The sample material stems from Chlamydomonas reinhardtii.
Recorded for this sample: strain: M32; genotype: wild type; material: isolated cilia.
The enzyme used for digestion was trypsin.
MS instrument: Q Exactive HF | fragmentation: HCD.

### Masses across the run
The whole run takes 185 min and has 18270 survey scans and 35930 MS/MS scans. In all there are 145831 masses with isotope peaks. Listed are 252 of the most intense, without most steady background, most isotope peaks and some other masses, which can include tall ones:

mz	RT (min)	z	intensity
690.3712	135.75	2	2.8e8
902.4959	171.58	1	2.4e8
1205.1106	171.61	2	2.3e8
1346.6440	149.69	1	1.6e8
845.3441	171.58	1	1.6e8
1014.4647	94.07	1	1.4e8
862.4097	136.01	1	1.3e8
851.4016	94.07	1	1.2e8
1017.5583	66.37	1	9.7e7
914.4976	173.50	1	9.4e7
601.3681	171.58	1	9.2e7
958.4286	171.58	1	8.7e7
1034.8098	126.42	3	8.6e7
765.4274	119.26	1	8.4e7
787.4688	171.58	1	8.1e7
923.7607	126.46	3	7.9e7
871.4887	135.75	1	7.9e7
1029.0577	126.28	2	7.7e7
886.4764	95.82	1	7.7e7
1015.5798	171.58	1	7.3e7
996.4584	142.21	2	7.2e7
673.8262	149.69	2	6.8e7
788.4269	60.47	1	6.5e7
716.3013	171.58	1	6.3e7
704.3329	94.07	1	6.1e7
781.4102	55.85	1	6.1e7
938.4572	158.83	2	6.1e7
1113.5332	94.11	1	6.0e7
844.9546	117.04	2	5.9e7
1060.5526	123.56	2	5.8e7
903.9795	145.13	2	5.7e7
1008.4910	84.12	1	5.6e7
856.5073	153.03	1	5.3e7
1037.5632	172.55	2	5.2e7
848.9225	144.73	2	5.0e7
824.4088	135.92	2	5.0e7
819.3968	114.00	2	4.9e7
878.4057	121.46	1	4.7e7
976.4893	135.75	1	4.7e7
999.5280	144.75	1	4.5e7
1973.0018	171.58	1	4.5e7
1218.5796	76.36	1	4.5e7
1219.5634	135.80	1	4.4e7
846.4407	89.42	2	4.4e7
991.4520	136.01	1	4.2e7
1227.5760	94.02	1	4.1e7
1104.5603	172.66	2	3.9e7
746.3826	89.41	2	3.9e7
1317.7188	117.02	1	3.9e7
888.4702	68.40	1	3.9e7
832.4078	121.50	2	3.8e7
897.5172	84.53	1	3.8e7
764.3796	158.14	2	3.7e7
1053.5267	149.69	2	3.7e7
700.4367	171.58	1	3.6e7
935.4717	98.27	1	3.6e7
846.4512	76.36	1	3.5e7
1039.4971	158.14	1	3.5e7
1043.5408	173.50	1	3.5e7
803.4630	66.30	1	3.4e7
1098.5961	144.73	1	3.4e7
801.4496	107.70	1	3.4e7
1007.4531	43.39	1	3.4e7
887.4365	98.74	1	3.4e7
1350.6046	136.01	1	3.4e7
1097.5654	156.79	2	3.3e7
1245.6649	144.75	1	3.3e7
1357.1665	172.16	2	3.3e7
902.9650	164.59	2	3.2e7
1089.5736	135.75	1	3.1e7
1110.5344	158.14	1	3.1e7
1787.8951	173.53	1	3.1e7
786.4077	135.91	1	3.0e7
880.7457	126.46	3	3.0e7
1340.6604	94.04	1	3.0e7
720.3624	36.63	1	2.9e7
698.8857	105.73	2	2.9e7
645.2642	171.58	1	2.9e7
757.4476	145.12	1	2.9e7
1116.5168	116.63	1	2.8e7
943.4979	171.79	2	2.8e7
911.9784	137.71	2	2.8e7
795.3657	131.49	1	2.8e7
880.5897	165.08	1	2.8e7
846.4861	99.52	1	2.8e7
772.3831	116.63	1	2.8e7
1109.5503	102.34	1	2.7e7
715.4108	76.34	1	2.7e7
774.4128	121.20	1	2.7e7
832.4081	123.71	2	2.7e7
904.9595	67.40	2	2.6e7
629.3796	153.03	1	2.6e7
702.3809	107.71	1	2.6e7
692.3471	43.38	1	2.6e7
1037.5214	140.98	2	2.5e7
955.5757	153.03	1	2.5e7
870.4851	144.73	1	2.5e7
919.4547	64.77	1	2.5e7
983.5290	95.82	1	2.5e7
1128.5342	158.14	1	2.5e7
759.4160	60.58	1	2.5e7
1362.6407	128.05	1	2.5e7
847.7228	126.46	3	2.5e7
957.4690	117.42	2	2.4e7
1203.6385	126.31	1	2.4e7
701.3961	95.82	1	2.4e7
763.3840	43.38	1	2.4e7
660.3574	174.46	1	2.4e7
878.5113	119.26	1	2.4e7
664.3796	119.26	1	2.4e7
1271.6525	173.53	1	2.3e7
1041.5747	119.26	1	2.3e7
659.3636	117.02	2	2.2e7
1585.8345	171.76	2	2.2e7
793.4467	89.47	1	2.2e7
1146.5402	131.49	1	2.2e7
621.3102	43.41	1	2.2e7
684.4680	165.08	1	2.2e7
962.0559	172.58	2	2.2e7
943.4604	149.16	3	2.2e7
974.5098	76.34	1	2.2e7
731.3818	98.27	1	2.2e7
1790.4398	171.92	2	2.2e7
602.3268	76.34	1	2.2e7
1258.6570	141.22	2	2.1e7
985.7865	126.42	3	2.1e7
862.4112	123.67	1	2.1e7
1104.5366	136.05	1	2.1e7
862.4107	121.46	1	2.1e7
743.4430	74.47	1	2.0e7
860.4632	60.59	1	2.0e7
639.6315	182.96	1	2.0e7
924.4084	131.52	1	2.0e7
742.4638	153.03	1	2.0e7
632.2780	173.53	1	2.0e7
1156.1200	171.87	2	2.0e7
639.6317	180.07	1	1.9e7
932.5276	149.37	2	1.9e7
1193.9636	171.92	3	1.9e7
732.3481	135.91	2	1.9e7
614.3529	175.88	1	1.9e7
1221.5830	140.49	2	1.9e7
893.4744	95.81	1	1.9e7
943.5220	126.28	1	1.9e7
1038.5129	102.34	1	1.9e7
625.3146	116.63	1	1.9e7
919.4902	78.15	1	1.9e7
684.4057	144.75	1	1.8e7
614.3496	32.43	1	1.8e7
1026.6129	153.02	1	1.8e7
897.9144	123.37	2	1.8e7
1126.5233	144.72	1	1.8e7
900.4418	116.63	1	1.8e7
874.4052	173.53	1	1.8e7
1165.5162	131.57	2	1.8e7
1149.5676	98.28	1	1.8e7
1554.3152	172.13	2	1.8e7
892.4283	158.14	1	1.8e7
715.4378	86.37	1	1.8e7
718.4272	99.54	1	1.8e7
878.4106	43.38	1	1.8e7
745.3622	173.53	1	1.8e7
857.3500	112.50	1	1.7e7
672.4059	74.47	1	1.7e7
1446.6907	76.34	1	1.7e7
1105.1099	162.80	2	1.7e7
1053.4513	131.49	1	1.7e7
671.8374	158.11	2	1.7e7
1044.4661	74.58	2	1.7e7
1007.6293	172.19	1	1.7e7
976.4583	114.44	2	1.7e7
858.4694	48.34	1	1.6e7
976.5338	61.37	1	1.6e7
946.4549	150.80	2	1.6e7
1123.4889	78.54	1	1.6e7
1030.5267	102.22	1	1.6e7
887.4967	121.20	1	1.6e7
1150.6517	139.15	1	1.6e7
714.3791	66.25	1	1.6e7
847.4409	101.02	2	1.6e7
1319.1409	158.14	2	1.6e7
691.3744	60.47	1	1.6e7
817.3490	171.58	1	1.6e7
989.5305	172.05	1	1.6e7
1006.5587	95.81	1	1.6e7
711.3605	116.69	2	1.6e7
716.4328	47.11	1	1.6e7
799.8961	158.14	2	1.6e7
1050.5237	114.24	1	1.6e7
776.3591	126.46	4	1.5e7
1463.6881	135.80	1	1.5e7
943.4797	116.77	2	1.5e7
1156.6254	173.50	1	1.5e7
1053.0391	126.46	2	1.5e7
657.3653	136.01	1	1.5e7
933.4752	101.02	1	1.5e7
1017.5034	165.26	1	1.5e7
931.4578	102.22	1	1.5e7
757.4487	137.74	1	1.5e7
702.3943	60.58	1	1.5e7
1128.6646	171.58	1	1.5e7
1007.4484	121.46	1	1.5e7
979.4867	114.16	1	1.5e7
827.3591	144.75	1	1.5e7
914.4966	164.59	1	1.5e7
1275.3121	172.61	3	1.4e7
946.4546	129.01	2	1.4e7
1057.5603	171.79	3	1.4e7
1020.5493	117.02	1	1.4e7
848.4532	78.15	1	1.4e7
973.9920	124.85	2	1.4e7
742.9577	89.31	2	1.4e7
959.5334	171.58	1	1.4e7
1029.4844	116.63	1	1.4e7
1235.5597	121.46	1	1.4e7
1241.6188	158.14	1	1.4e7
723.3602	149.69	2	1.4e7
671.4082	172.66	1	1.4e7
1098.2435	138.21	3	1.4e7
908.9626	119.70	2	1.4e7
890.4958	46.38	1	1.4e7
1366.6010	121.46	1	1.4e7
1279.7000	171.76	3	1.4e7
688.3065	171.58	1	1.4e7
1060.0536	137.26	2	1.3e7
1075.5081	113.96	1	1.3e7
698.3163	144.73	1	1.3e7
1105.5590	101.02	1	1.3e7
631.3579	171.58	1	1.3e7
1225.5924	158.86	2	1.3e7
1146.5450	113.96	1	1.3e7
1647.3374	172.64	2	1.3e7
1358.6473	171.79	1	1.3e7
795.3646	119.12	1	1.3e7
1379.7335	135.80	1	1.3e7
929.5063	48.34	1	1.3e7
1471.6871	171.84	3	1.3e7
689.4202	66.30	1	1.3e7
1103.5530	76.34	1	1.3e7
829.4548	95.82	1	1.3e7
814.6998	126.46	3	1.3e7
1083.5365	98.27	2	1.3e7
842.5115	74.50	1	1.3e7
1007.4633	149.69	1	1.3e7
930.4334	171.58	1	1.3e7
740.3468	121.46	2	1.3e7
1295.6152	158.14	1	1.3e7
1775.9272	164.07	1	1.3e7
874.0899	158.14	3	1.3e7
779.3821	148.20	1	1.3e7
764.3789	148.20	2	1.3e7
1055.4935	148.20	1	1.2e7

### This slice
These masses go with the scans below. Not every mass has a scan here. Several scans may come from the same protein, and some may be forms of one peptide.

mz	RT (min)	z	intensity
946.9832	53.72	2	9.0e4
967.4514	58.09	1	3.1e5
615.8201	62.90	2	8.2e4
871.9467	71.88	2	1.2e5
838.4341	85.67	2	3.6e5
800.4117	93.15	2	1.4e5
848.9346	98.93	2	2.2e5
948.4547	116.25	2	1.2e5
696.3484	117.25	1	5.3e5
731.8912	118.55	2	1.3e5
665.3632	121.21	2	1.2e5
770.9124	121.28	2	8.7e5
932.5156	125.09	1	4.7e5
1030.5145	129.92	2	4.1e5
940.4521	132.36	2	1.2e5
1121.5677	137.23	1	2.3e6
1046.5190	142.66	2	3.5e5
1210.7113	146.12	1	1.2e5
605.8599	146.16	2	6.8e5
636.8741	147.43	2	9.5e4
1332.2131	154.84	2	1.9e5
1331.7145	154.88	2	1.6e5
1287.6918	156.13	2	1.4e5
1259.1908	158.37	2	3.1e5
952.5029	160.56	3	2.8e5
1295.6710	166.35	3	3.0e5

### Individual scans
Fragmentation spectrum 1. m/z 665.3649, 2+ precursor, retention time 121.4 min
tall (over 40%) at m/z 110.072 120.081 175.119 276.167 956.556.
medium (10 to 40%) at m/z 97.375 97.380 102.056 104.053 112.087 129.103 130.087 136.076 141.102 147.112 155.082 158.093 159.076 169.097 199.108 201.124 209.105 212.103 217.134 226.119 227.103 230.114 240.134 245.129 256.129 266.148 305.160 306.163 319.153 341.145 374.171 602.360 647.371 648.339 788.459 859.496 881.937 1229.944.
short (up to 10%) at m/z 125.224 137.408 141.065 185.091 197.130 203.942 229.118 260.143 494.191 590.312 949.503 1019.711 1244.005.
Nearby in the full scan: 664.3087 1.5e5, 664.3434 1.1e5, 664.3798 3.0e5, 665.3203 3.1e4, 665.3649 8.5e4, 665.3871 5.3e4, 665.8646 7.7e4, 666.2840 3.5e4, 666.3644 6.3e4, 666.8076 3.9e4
Peptide matches:
* FPEPASVSVQLR [99%]
From: Calponin-homology (CH) domain-containing protein (CHLRE_17g704300v5, A0A2K3CP55)
Assigned peaks: 175.12 -> y1; 602.36 -> y5; 788.46 -> y7; 859.50 -> y8; 956.56 -> y9; 245.13 -> b2; 374.17 -> b3; 158.09 -> y1-NH3; 217.13 -> a2; 256.13 -> int. PAS; 102.06 -> imm E; 112.09 -> imm R-NH3; 120.08 -> imm F

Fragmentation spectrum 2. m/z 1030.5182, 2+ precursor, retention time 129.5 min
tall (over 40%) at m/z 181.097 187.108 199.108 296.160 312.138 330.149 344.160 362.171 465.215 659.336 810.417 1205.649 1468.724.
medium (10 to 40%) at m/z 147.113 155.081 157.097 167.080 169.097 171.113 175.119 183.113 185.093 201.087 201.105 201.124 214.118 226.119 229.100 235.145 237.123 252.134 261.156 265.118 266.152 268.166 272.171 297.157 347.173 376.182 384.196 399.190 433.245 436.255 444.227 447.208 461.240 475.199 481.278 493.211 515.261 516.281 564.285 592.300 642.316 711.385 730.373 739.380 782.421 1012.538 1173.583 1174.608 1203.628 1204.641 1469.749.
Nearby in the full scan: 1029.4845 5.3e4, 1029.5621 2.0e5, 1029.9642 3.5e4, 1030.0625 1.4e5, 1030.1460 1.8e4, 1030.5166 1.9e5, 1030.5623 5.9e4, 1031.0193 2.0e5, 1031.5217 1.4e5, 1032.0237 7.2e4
Peptide matches:
* MPTYVPPTPAQFAPSVDNK [99%]
From: Calponin-homology (CH) domain-containing protein (CHLRE_17g704300v5, A0A2K3CP55)
Assigned peaks: 147.11 -> y1; 261.16 -> y2; 376.18 -> y3; 659.34 -> y6; 730.37 -> y7; 1173.58 -> y11; 229.10 -> b2; 330.15 -> b3; 493.21 -> b4; 312.14 -> b3-H2O; 475.20 -> b4-H2O; 201.11 -> a2; 465.22 -> a4; 296.16 -> int. PPT; 297.16 -> int. PAQ; 344.16 -> int. PTY-H2O; 347.17 -> int. AQF; 362.17 -> int. PTY; 399.19 -> int. PSVD; 444.23 -> int. PAQF; 461.24 -> int. PTYV; 515.26 -> int. PAQFA

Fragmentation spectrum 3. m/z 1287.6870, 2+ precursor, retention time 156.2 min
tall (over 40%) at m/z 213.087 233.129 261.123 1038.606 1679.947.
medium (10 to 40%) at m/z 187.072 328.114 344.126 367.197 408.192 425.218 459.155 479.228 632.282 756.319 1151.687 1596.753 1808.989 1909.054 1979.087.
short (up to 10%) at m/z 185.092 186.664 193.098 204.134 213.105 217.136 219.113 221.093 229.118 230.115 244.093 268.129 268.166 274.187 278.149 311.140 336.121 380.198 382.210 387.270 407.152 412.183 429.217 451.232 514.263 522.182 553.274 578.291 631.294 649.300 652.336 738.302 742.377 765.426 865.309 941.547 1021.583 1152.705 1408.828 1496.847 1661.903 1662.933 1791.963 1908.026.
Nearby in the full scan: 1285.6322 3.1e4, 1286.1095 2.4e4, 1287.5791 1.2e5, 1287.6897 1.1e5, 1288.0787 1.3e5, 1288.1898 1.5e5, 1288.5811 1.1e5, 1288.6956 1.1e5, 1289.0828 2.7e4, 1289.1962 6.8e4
Peptide matches:
* STPYFAVEPSSGTVLPGGNVQVLVR [90%]
From: Calponin-homology (CH) domain-containing protein (CHLRE_17g704300v5, A0A2K3CP55)
Assigned peaks: 274.19 -> y2; 387.27 -> y3; 941.55 -> y9; 1038.61 -> y10; 1151.69 -> y11; 1408.83 -> y14; 1679.95 -> y17; 1808.99 -> y18; 1979.09 -> y20; 1021.58 -> y10-NH3; 1662.93 -> y17-NH3; 1791.96 -> y18-NH3; 268.13 -> b3-H2O; 649.30 -> b6-H2O; 268.17 -> int. LPG; 408.19 -> int. PYF; 479.23 -> int. PYFA; 553.27 -> int. PGGNVQ

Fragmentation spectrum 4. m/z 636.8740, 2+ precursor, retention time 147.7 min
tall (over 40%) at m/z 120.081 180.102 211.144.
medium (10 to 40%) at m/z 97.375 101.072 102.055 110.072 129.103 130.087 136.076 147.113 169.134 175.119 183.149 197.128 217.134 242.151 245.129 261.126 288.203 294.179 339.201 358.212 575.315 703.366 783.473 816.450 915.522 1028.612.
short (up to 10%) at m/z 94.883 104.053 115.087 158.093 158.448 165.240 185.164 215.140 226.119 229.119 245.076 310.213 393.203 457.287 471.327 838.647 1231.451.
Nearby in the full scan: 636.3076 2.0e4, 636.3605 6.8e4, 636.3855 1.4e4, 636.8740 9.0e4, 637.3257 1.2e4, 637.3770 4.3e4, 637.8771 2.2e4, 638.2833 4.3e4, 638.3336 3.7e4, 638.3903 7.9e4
Peptide matches:
* FPLVLQASEIR [99%]
From: Calponin-homology (CH) domain-containing protein (CHLRE_17g704300v5, A0A2K3CP55)
Assigned peaks: 175.12 -> y1; 288.20 -> y2; 575.32 -> y5; 703.37 -> y6; 816.45 -> y7; 915.52 -> y8; 1028.61 -> y9; 245.13 -> b2; 358.21 -> b3; 457.29 -> b4; 158.09 -> y1-NH3; 217.13 -> a2; 310.21 -> int. PLV; 101.07 -> imm Q; 102.06 -> imm E; 120.08 -> imm F

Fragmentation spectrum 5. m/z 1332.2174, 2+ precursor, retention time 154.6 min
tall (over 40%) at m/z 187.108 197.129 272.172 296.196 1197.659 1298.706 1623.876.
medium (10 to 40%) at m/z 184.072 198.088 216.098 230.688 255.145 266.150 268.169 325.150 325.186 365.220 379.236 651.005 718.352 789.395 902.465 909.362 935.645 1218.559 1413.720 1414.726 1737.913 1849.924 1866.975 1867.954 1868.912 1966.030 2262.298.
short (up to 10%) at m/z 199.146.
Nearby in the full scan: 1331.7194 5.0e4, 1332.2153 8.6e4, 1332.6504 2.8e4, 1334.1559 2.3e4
Peptide matches:
* SVSQPVVVENPLDTPVVLAASSSNPR via the M+1 peak [90%]
From: Calponin-homology (CH) domain-containing protein (CHLRE_17g704300v5, A0A2K3CP55)
Assigned peaks: 272.17 -> y2; 718.35 -> y7; 789.40 -> y8; 902.47 -> y9; 1197.66 -> y12; 1298.71 -> y13; 1413.72 -> y14; 1623.88 -> y16; 1737.91 -> y17; 1866.98 -> y18; 1966.03 -> y19; 187.11 -> b2; 255.15 -> y2-NH3; 1849.92 -> y18-NH3; 197.13 -> int. PV; 198.09 -> int. SQ-H2O; 199.15 -> int. VV; 216.10 -> int. SQ; 296.20 -> int. PVV; 325.19 -> int. QPV; 1414.73 -> y14 iso1

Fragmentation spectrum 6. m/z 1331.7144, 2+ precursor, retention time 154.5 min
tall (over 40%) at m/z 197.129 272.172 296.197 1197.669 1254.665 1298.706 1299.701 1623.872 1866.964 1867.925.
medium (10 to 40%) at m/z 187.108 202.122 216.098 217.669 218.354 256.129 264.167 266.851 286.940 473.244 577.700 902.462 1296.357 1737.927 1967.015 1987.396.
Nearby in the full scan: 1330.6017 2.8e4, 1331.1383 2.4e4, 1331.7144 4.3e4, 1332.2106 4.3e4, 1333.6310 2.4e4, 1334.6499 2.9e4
Peptide matches:
* SVSQPVVVENPLDTPVVLAASSSNPR [90%]
From: Calponin-homology (CH) domain-containing protein (CHLRE_17g704300v5, A0A2K3CP55)
Assigned peaks: 272.17 -> y2; 473.24 -> y4; 902.46 -> y9; 1197.67 -> y12; 1298.71 -> y13; 1623.87 -> y16; 1737.93 -> y17; 1866.96 -> y18; 187.11 -> b2; 256.13 -> b3-H2O; 197.13 -> int. PV; 216.10 -> int. SQ; 296.20 -> int. PVV; 1299.70 -> y13 iso1

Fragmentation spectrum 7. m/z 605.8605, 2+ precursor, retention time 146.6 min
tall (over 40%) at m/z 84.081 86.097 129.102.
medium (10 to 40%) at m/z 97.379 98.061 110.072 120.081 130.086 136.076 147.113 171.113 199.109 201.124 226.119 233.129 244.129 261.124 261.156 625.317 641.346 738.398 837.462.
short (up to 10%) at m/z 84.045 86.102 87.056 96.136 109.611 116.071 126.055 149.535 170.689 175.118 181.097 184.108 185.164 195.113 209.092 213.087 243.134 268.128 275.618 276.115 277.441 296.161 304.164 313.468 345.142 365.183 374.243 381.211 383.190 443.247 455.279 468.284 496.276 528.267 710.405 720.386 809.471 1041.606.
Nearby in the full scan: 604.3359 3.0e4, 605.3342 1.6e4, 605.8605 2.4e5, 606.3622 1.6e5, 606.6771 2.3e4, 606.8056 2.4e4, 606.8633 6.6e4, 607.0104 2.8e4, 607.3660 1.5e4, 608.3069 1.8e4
Peptide matches:
* PPTSLELVINK [99%]
From: Calponin-homology (CH) domain-containing protein (CHLRE_17g704300v5, A0A2K3CP55)
Assigned peaks: 147.11 -> y1; 261.16 -> y2; 374.24 -> y3; 195.11 -> b2; 296.16 -> b3; 383.19 -> b4; 496.28 -> b5; 625.32 -> b6; 738.40 -> b7; 837.46 -> b8; 129.10 -> y1-H2O; 130.09 -> y1-NH3; 244.13 -> y2-NH3; 365.18 -> b4-H2O; 720.39 -> b7-H2O; 468.28 -> a5; 710.41 -> a7; 809.47 -> a8; 443.25 -> int. SLEL; 528.27 -> int. PTSLE; 641.35 -> int. PTSLEL; 84.05 -> imm E-H2O; 84.08 -> imm K-NH3; 86.10 -> imm L/I; 87.06 -> imm N

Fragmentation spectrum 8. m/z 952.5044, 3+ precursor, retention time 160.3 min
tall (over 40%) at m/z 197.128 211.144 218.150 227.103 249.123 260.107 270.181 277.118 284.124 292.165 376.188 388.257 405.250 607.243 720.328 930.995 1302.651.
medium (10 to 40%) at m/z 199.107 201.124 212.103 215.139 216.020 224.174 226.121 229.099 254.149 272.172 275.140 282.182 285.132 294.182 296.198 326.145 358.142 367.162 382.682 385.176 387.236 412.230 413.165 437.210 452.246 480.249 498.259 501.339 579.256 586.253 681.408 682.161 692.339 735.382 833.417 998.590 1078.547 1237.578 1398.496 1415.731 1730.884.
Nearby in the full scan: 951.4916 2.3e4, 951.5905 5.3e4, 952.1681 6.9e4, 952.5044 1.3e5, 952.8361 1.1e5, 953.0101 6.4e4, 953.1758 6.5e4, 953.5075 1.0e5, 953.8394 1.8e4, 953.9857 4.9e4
Peptide matches:
* YKLPADEGHLPMEVEFPEGTIIGLAK via the M+1 peak [90%]
From: Calponin-homology (CH) domain-containing protein (CHLRE_17g704300v5, A0A2K3CP55)
Assigned peaks: 218.15 -> y2; 388.26 -> y4; 501.34 -> y5; 998.59 -> y10; 292.17 -> b2; 405.25 -> b3; 201.12 -> y2-NH3; 275.14 -> b2-NH3; 387.24 -> b3-H2O; 282.18 -> int. LPA; 284.12 -> int. PAD; 358.14 -> int. PME; 376.19 -> int. VEF; 413.17 -> int. PADE; 498.26 -> int. PEGTI; 586.25 -> int. PMEVE; 607.24 -> int. PADEGH

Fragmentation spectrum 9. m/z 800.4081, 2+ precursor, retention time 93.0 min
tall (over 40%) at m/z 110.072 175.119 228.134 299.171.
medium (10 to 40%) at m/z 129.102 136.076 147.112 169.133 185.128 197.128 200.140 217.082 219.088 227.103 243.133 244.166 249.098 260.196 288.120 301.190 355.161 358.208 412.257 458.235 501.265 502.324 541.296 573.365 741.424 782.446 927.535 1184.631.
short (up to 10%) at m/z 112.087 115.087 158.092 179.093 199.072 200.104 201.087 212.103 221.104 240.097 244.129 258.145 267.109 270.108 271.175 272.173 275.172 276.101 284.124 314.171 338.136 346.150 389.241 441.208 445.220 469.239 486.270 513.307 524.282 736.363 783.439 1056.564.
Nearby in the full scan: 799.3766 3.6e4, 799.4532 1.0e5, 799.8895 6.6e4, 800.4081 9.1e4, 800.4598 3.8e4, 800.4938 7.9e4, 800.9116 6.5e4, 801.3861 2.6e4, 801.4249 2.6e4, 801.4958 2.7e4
Peptide matches:
* TDAQGAESVGLLPADR [99%]
From: Uncharacterized protein (CHLRE_17g700200v5, A0A2K3CNV7)
Assigned peaks: 175.12 -> y1; 458.24 -> y4; 741.42 -> y7; 927.54 -> y9; 1056.56 -> y10; 1184.63 -> y12; 217.08 -> b2; 288.12 -> b3; 158.09 -> y1-NH3; 441.21 -> y4-NH3; 199.07 -> b2-H2O; 270.11 -> b3-H2O; 244.13 -> int. SVG; 284.12 -> int. PAD; 112.09 -> imm R-NH3

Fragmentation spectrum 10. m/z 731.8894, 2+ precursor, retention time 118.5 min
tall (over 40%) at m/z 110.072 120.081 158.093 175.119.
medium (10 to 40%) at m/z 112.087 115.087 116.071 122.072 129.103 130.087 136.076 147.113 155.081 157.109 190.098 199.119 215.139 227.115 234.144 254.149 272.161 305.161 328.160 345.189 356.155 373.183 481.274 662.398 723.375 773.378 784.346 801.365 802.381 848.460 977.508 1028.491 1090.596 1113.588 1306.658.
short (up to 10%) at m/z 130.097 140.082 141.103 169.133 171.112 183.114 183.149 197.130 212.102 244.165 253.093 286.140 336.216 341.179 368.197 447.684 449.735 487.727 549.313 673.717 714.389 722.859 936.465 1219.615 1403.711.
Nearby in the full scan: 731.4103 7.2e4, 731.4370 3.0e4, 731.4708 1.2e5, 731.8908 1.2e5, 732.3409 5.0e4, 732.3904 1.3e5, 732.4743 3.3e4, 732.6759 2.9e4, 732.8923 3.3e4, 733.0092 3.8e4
Peptide matches:
* RSEIEGEIGGLFR [99%]
From: Uncharacterized protein (CHLRE_17g700200v5, A0A2K3CNV7)
Assigned peaks: 175.12 -> y1; 549.31 -> y5; 662.40 -> y6; 848.46 -> y8; 977.51 -> y9; 1090.60 -> y10; 1219.62 -> y11; 1306.66 -> y12; 373.18 -> b3; 801.37 -> b7; 1028.49 -> b10; 157.11 -> y1-H2O; 158.09 -> y1-NH3; 305.16 -> y2-NH3; 227.12 -> b2-NH3; 356.16 -> b3-NH3; 328.16 -> b6-NH3²⁺; 784.35 -> b7-NH3; 345.19 -> a3; 773.38 -> a7; 723.38 -> p-NH3²⁺; 171.11 -> int. IG; 112.09 -> imm R-NH3; 120.08 -> imm F

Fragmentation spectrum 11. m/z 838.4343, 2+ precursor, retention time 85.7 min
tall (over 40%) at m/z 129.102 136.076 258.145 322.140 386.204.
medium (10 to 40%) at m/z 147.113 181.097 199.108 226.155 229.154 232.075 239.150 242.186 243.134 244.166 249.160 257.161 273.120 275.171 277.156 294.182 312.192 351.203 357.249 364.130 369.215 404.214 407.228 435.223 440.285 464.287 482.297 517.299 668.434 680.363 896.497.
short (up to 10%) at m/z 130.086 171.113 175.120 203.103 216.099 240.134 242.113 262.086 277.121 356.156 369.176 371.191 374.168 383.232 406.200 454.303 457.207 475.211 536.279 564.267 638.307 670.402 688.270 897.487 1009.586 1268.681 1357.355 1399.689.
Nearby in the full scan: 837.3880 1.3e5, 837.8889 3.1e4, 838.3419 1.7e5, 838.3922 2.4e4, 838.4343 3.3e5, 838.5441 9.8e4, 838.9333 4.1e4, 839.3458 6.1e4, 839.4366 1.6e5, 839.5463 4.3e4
Peptide matches:
* IYMSGDLPEGNVRPK [99%]
From: Calponin-homology (CH) domain-containing protein (CHLRE_17g704300v5, A0A2K3CP55)
Assigned peaks: 147.11 -> y1; 244.17 -> y2; 670.40 -> y6; 896.50 -> y8; 1009.59 -> y9; 1268.68 -> y12; 1399.69 -> y13; 277.16 -> b2; 129.10 -> y1-H2O; 130.09 -> y1-NH3; 226.16 -> y2-H2O; 249.16 -> a2; 136.08 -> imm Y

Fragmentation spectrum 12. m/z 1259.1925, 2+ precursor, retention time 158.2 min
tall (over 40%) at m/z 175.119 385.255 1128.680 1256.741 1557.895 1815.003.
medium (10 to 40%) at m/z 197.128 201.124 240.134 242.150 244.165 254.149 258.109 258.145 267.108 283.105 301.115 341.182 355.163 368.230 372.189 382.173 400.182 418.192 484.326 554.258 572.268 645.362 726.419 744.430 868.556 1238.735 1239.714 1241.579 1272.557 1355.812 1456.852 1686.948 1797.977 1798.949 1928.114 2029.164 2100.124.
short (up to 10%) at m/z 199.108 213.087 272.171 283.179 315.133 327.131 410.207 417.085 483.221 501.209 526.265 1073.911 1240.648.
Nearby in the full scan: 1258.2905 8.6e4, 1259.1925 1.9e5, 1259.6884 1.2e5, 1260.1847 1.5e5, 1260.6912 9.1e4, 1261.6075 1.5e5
Peptide matches:
* SGSSVATIQETTVQPYGTLLVPLR [99%]
From: Calponin-homology (CH) domain-containing protein (CHLRE_17g704300v5, A0A2K3CP55)
Assigned peaks: 175.12 -> y1; 385.26 -> y3; 484.33 -> y4; 868.56 -> y8; 1128.68 -> y10; 1256.74 -> y11; 1355.81 -> y12; 1456.85 -> y13; 1557.90 -> y14; 1686.95 -> y15; 1815.00 -> y16; 1928.11 -> y17; 2029.16 -> y18; 418.19 -> b5; 368.23 -> y3-NH3; 1238.74 -> y11-H2O; 1239.71 -> y11-NH3; 1797.98 -> y16-NH3; 301.12 -> b4-H2O; 400.18 -> b5-H2O; 572.27 -> b7-H2O; 197.13 -> int. VP; 201.12 -> int. TV; 240.13 -> int. SVA-H2O; 242.15 -> int. IQ; 258.11 -> int. QE; 258.15 -> int. SVA; 645.36 -> int. PYGTLL

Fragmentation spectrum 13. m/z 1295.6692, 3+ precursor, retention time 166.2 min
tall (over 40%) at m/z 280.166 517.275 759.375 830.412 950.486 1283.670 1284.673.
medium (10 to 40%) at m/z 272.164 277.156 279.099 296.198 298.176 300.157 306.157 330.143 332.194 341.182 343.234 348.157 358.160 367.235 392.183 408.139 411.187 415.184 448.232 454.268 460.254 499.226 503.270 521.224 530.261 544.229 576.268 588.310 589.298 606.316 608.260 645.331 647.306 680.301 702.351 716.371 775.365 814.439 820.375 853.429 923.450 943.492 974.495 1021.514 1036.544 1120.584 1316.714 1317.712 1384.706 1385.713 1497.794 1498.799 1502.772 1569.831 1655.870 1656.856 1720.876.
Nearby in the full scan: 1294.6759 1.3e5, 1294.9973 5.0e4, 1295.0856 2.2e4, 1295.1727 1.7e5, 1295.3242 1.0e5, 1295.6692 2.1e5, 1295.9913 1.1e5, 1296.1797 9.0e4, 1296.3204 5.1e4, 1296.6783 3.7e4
Peptide matches:
* APYSLDLYITNQEEEPVTVAFGEPVVAPHAAAC(+57.02)PVK via the M+2 peak [80%]
* APYSLDLYITN(+0.98)QEEEPVTVAFGEPVVAPHAAAC(+57.02)PVK via the M+1 peak [10%]
* none of these [10%]
The 1 Da shift has two readings: isotope or deamidation.
From: Calponin-homology (CH) domain-containing protein (CHLRE_17g704300v5, A0A2K3CP55)
Assigned peaks (top candidate): 343.23 -> y3; 503.27 -> y4; 645.33 -> y6; 716.37 -> y7; 853.43 -> y8; 950.49 -> y9; 1021.51 -> y10; 1120.58 -> y11; 1316.71 -> y13; 1502.77 -> y15; 1720.88 -> y17; 647.31 -> b6; 923.45 -> b8; 1036.54 -> b9; 280.17 -> int. PVT-H2O; 296.20 -> int. PVV; 298.18 -> int. PVT; 306.16 -> int. APH; 330.14 -> int. PYS-H2O; 348.16 -> int. PYS; 367.24 -> int. PVVA; 392.18 -> int. DLY; 448.23 -> int. PHAAA; 576.27 -> int. PYSLD; 608.26 -> int. PHAAAC(+57.02); 1317.71 -> y13 iso1

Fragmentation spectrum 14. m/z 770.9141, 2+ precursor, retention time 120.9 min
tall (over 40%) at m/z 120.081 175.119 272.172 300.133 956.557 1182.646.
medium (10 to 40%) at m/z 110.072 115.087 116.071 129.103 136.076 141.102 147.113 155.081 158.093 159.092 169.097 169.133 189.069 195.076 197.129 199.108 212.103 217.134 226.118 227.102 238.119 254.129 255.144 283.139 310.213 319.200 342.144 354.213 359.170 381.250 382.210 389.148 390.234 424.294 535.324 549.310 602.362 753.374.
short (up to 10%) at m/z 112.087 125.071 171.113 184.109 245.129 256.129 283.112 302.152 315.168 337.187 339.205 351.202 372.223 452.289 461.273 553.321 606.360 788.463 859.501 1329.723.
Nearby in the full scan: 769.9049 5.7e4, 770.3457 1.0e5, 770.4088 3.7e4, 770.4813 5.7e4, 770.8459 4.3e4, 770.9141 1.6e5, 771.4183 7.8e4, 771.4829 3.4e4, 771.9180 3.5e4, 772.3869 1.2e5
Against scan 1, the neutral mass is about 211.10 Da heavier. Recurring here: scan 1's y1, y5, y7, y8 and y9.
Peptide matches:
* NPFPEPASVSVQLR [99%]
From: Calponin-homology (CH) domain-containing protein (CHLRE_17g704300v5, A0A2K3CP55)
Assigned peaks: 175.12 -> y1; 602.36 -> y5; 788.46 -> y7; 859.50 -> y8; 956.56 -> y9; 1182.65 -> y11; 1329.72 -> y12; 212.10 -> b2; 359.17 -> b3; 158.09 -> y1-NH3; 195.08 -> b2-NH3; 342.14 -> b3-NH3; 184.11 -> a2; 238.12 -> int. PAS-H2O; 256.13 -> int. PAS; 315.17 -> int. SVQ; 112.09 -> imm R-NH3; 120.08 -> imm F

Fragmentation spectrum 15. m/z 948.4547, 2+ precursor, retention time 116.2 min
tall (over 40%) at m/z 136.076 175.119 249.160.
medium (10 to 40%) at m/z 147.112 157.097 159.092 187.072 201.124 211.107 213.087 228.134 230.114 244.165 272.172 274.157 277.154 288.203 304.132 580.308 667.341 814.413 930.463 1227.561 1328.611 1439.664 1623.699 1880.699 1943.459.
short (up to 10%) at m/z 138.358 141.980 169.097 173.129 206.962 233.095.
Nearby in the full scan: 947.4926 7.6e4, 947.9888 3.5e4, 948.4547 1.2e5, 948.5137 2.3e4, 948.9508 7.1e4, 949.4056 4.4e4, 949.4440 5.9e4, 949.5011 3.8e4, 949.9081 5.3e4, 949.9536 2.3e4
Peptide matches:
* LYVQTSDM(+15.99)QFSYELR [90%]
From: Calponin-homology (CH) domain-containing protein (CHLRE_17g704300v5, A0A2K3CP55)
Assigned peaks: 175.12 -> y1; 288.20 -> y2; 580.31 -> y4; 667.34 -> y5; 814.41 -> y6; 277.15 -> b2; 1227.56 -> y10-CH4SO; 1328.61 -> y11-CH4SO; 249.16 -> a2; 228.13 -> int. VQ; 230.11 -> int. QT; 136.08 -> imm Y

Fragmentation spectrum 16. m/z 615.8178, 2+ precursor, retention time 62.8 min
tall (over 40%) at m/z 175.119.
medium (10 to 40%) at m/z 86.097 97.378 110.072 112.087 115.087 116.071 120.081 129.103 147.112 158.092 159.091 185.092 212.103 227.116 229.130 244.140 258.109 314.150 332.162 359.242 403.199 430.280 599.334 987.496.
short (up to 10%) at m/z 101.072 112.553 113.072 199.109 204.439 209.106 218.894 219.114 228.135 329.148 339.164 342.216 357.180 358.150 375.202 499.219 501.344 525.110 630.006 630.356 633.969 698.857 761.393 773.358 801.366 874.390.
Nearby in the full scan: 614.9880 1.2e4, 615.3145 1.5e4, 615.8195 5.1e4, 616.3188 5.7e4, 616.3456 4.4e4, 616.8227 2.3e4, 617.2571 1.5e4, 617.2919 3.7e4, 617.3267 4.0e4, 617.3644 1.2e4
Peptide matches:
* SRPEMAEALAR [99%]
From: Uncharacterized protein (CHLRE_07g354850v5, A0A2K3DLM1)
Assigned peaks: 175.12 -> y1; 359.24 -> y3; 430.28 -> y4; 630.36 -> y6; 761.39 -> y7; 987.50 -> y9; 244.14 -> b2; 801.37 -> b7; 158.09 -> y1-NH3; 229.13 -> y2-NH3; 342.22 -> y3-NH3; 227.12 -> b2-NH3; 773.36 -> a7; 86.10 -> imm L/I; 112.09 -> imm R-NH3

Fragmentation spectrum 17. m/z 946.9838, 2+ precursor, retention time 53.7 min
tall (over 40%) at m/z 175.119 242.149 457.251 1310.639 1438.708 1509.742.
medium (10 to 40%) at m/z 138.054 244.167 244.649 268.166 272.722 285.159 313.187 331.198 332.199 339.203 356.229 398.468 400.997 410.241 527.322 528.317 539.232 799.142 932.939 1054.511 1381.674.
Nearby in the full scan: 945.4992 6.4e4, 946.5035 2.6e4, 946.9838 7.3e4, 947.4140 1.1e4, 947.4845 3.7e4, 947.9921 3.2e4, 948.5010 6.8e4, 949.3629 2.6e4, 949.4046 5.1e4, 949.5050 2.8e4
Peptide matches:
* AGLAAAGAGGAAGGPEKEPANR [90%]
From: Calponin-homology (CH) domain-containing protein (CHLRE_17g704300v5, A0A2K3CP55)
Assigned peaks: 175.12 -> y1; 457.25 -> y4; 1054.51 -> y10; 1310.64 -> y14; 1381.67 -> y15; 1438.71 -> y16; 1509.74 -> y17; 242.15 -> b3; 313.19 -> b4

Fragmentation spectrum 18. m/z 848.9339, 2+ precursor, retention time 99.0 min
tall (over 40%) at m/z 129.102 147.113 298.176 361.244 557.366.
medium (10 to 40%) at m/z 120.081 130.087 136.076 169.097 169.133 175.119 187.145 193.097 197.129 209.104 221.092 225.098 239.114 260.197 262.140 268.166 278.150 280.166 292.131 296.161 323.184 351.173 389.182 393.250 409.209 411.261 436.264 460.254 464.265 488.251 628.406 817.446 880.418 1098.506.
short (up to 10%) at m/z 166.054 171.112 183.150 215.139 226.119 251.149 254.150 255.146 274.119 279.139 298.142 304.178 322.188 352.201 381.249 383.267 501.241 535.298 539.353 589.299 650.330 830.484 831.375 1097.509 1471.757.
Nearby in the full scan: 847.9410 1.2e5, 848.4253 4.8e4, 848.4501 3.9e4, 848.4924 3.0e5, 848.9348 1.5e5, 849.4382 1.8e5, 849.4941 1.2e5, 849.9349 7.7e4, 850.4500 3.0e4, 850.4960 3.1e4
Peptide matches:
* AAAHLADTEPPTIFDK [99%]
From: Uncharacterized protein (CHLRE_06g273000v5, A8HVN9)
Assigned peaks: 147.11 -> y1; 262.14 -> y2; 409.21 -> y3; 817.45 -> y7; 351.17 -> b4; 464.27 -> b5; 535.30 -> b6; 650.33 -> b7; 880.42 -> b9; 129.10 -> y1-H2O; 130.09 -> y1-NH3; 323.18 -> a4; 436.26 -> a5; 120.08 -> imm F

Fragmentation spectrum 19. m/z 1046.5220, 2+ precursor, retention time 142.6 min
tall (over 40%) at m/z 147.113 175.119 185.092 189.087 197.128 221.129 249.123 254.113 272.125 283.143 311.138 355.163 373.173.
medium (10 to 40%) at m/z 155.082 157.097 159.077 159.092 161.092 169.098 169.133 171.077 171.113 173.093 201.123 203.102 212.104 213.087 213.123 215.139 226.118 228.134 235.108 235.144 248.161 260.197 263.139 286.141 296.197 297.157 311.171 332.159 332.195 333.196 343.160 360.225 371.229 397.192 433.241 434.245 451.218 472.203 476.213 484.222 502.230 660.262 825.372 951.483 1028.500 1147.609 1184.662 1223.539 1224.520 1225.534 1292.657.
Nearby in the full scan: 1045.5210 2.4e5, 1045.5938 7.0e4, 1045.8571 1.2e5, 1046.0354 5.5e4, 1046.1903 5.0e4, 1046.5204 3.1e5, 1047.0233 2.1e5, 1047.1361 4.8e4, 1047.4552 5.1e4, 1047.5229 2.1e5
Peptide matches:
* STTTFYVLNNGYDNLELK [90%]
From: Calponin-homology (CH) domain-containing protein (CHLRE_17g704300v5, A0A2K3CP55)
Assigned peaks: 147.11 -> y1; 260.20 -> y2; 951.48 -> y8; 1292.66 -> y11; 189.09 -> b2; 371.23 -> y3-H2O; 171.08 -> b2-H2O; 272.13 -> b3-H2O; 373.17 -> b4-H2O; 161.09 -> a2

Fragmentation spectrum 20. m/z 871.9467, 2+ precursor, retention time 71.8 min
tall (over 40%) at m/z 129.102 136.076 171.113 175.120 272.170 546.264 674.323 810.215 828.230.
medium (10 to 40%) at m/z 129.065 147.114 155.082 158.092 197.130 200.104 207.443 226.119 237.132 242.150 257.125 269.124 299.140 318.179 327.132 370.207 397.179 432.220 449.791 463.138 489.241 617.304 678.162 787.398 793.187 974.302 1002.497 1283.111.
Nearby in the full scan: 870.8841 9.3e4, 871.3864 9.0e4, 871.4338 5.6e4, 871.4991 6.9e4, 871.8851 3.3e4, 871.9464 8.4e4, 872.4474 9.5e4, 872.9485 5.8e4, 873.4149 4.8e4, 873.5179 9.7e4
Peptide matches:
* IGAAGAGSGVSGALGAGGGGGGGK [99%]
From: Uncharacterized protein (CHLRE_01g008700v5, A0A2K3E594)
Assigned peaks: 147.11 -> y1; 318.18 -> y4; 432.22 -> y6; 489.24 -> y7; 546.26 -> y8; 617.30 -> y9; 674.32 -> y10; 787.40 -> y11; 1002.50 -> y14; 171.11 -> b2; 242.15 -> b3; 370.21 -> b5; 129.10 -> y1-H2O; 200.10 -> int. GAA; 257.13 -> int. GAAG

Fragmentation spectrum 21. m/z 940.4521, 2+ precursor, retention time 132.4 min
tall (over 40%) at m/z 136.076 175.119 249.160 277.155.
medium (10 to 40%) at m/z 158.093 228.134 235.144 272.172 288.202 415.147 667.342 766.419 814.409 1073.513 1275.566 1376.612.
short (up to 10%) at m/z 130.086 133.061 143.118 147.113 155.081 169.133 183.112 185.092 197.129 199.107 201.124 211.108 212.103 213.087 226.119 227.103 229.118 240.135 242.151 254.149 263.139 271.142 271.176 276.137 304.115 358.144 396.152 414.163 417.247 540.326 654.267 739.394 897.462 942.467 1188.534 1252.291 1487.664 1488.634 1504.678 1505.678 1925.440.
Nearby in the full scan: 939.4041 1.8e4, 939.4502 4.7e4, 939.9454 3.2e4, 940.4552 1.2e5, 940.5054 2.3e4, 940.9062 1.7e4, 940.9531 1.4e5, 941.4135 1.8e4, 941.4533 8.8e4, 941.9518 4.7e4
Against scan 15, this peptide measures about 16.01 Da lighter. Shared peaks include that scan's b2, y1, y2, y5 and y6.
Peptide matches:
* LYVQTSDMQFSYELR [99%]
From: Calponin-homology (CH) domain-containing protein (CHLRE_17g704300v5, A0A2K3CP55)
Assigned peaks: 175.12 -> y1; 288.20 -> y2; 417.25 -> y3; 667.34 -> y5; 814.41 -> y6; 942.47 -> y7; 1073.51 -> y8; 1188.53 -> y9; 1275.57 -> y10; 1376.61 -> y11; 1504.68 -> y12; 277.16 -> b2; 158.09 -> y1-NH3; 271.18 -> y2-NH3; 1487.66 -> y12-NH3; 249.16 -> a2; 228.13 -> int. VQ; 235.14 -> int. YV-CO; 263.14 -> int. YV; 276.14 -> int. QF; 304.12 -> int. TSD; 136.08 -> imm Y; 1505.68 -> y12 iso1

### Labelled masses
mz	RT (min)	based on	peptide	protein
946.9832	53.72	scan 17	AGLAAAGAGGAAGGPEKEPANR	Calponin-homology (CH) domain-containing protein (A0A2K3CP55)
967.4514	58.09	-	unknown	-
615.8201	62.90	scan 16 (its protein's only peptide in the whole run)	SRPEMAEALAR	Uncharacterized protein (A0A2K3DLM1) (rests on one peptide)
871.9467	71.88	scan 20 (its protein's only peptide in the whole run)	IGAAGAGSGVSGALGAGGGGGGGK	Uncharacterized protein (A0A2K3E594) (rests on one peptide)
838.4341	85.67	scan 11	IYMSGDLPEGNVRPK	Calponin-homology (CH) domain-containing protein (A0A2K3CP55)
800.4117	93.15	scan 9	TDAQGAESVGLLPADR	Uncharacterized protein (A0A2K3CNV7)
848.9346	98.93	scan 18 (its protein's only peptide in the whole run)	AAAHLADTEPPTIFDK	Uncharacterized protein (A8HVN9) (rests on one peptide)
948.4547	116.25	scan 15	LYVQTSDM(+15.99)QFSYELR	Calponin-homology (CH) domain-containing protein (A0A2K3CP55)
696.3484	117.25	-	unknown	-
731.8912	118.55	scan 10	RSEIEGEIGGLFR	Uncharacterized protein (A0A2K3CNV7)
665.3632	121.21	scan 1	FPEPASVSVQLR	Calponin-homology (CH) domain-containing protein (A0A2K3CP55)
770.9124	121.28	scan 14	NPFPEPASVSVQLR	Calponin-homology (CH) domain-containing protein (A0A2K3CP55)
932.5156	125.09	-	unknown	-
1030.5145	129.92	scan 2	MPTYVPPTPAQFAPSVDNK	Calponin-homology (CH) domain-containing protein (A0A2K3CP55)
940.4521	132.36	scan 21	LYVQTSDMQFSYELR	Calponin-homology (CH) domain-containing protein (A0A2K3CP55)
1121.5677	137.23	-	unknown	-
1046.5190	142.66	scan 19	STTTFYVLNNGYDNLELK	Calponin-homology (CH) domain-containing protein (A0A2K3CP55)
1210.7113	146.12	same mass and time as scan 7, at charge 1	PPTSLELVINK	Calponin-homology (CH) domain-containing protein (A0A2K3CP55)
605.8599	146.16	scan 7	PPTSLELVINK	Calponin-homology (CH) domain-containing protein (A0A2K3CP55)
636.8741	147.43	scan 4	FPLVLQASEIR	Calponin-homology (CH) domain-containing protein (A0A2K3CP55)
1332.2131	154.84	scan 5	SVSQPVVVENPLDTPVVLAASSSNPR via the M+1 peak	Calponin-homology (CH) domain-containing protein (A0A2K3CP55)
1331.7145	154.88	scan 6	SVSQPVVVENPLDTPVVLAASSSNPR	Calponin-homology (CH) domain-containing protein (A0A2K3CP55)
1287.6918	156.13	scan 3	STPYFAVEPSSGTVLPGGNVQVLVR	Calponin-homology (CH) domain-containing protein (A0A2K3CP55)
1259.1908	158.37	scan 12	SGSSVATIQETTVQPYGTLLVPLR	Calponin-homology (CH) domain-containing protein (A0A2K3CP55)
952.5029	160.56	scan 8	YKLPADEGHLPMEVEFPEGTIIGLAK via the M+1 peak	Calponin-homology (CH) domain-containing protein (A0A2K3CP55)
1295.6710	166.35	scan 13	APYSLDLYITNQEEEPVTVAFGEPVVAPHAAAC(+57.02)PVK via the M+2 peak (uncertain)	Calponin-homology (CH) domain-containing protein (A0A2K3CP55)

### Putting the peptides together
- Scans 1, 2, 3, 4, 5, 6, 7, 8, 11, 12, 13, 14, 15, 17, 19 and 21: 14 peptides of Calponin-homology (CH) domain-containing protein (CHLRE_17g704300v5, A0A2K3CP55). These scans cover residues 412-436, 720-730, 853-867, 1147-1182, 1265-1308, 2409-2434, 2515-2528, 2591-2614, 2740-2750, 2852-2866, 2869-2887 and 2916-2937 of its 2939 residues.
- Scans 9 and 10: 2 peptides of Uncharacterized protein (CHLRE_17g700200v5, A0A2K3CNV7). These scans cover residues 230-242 and 373-388 of its 539 residues.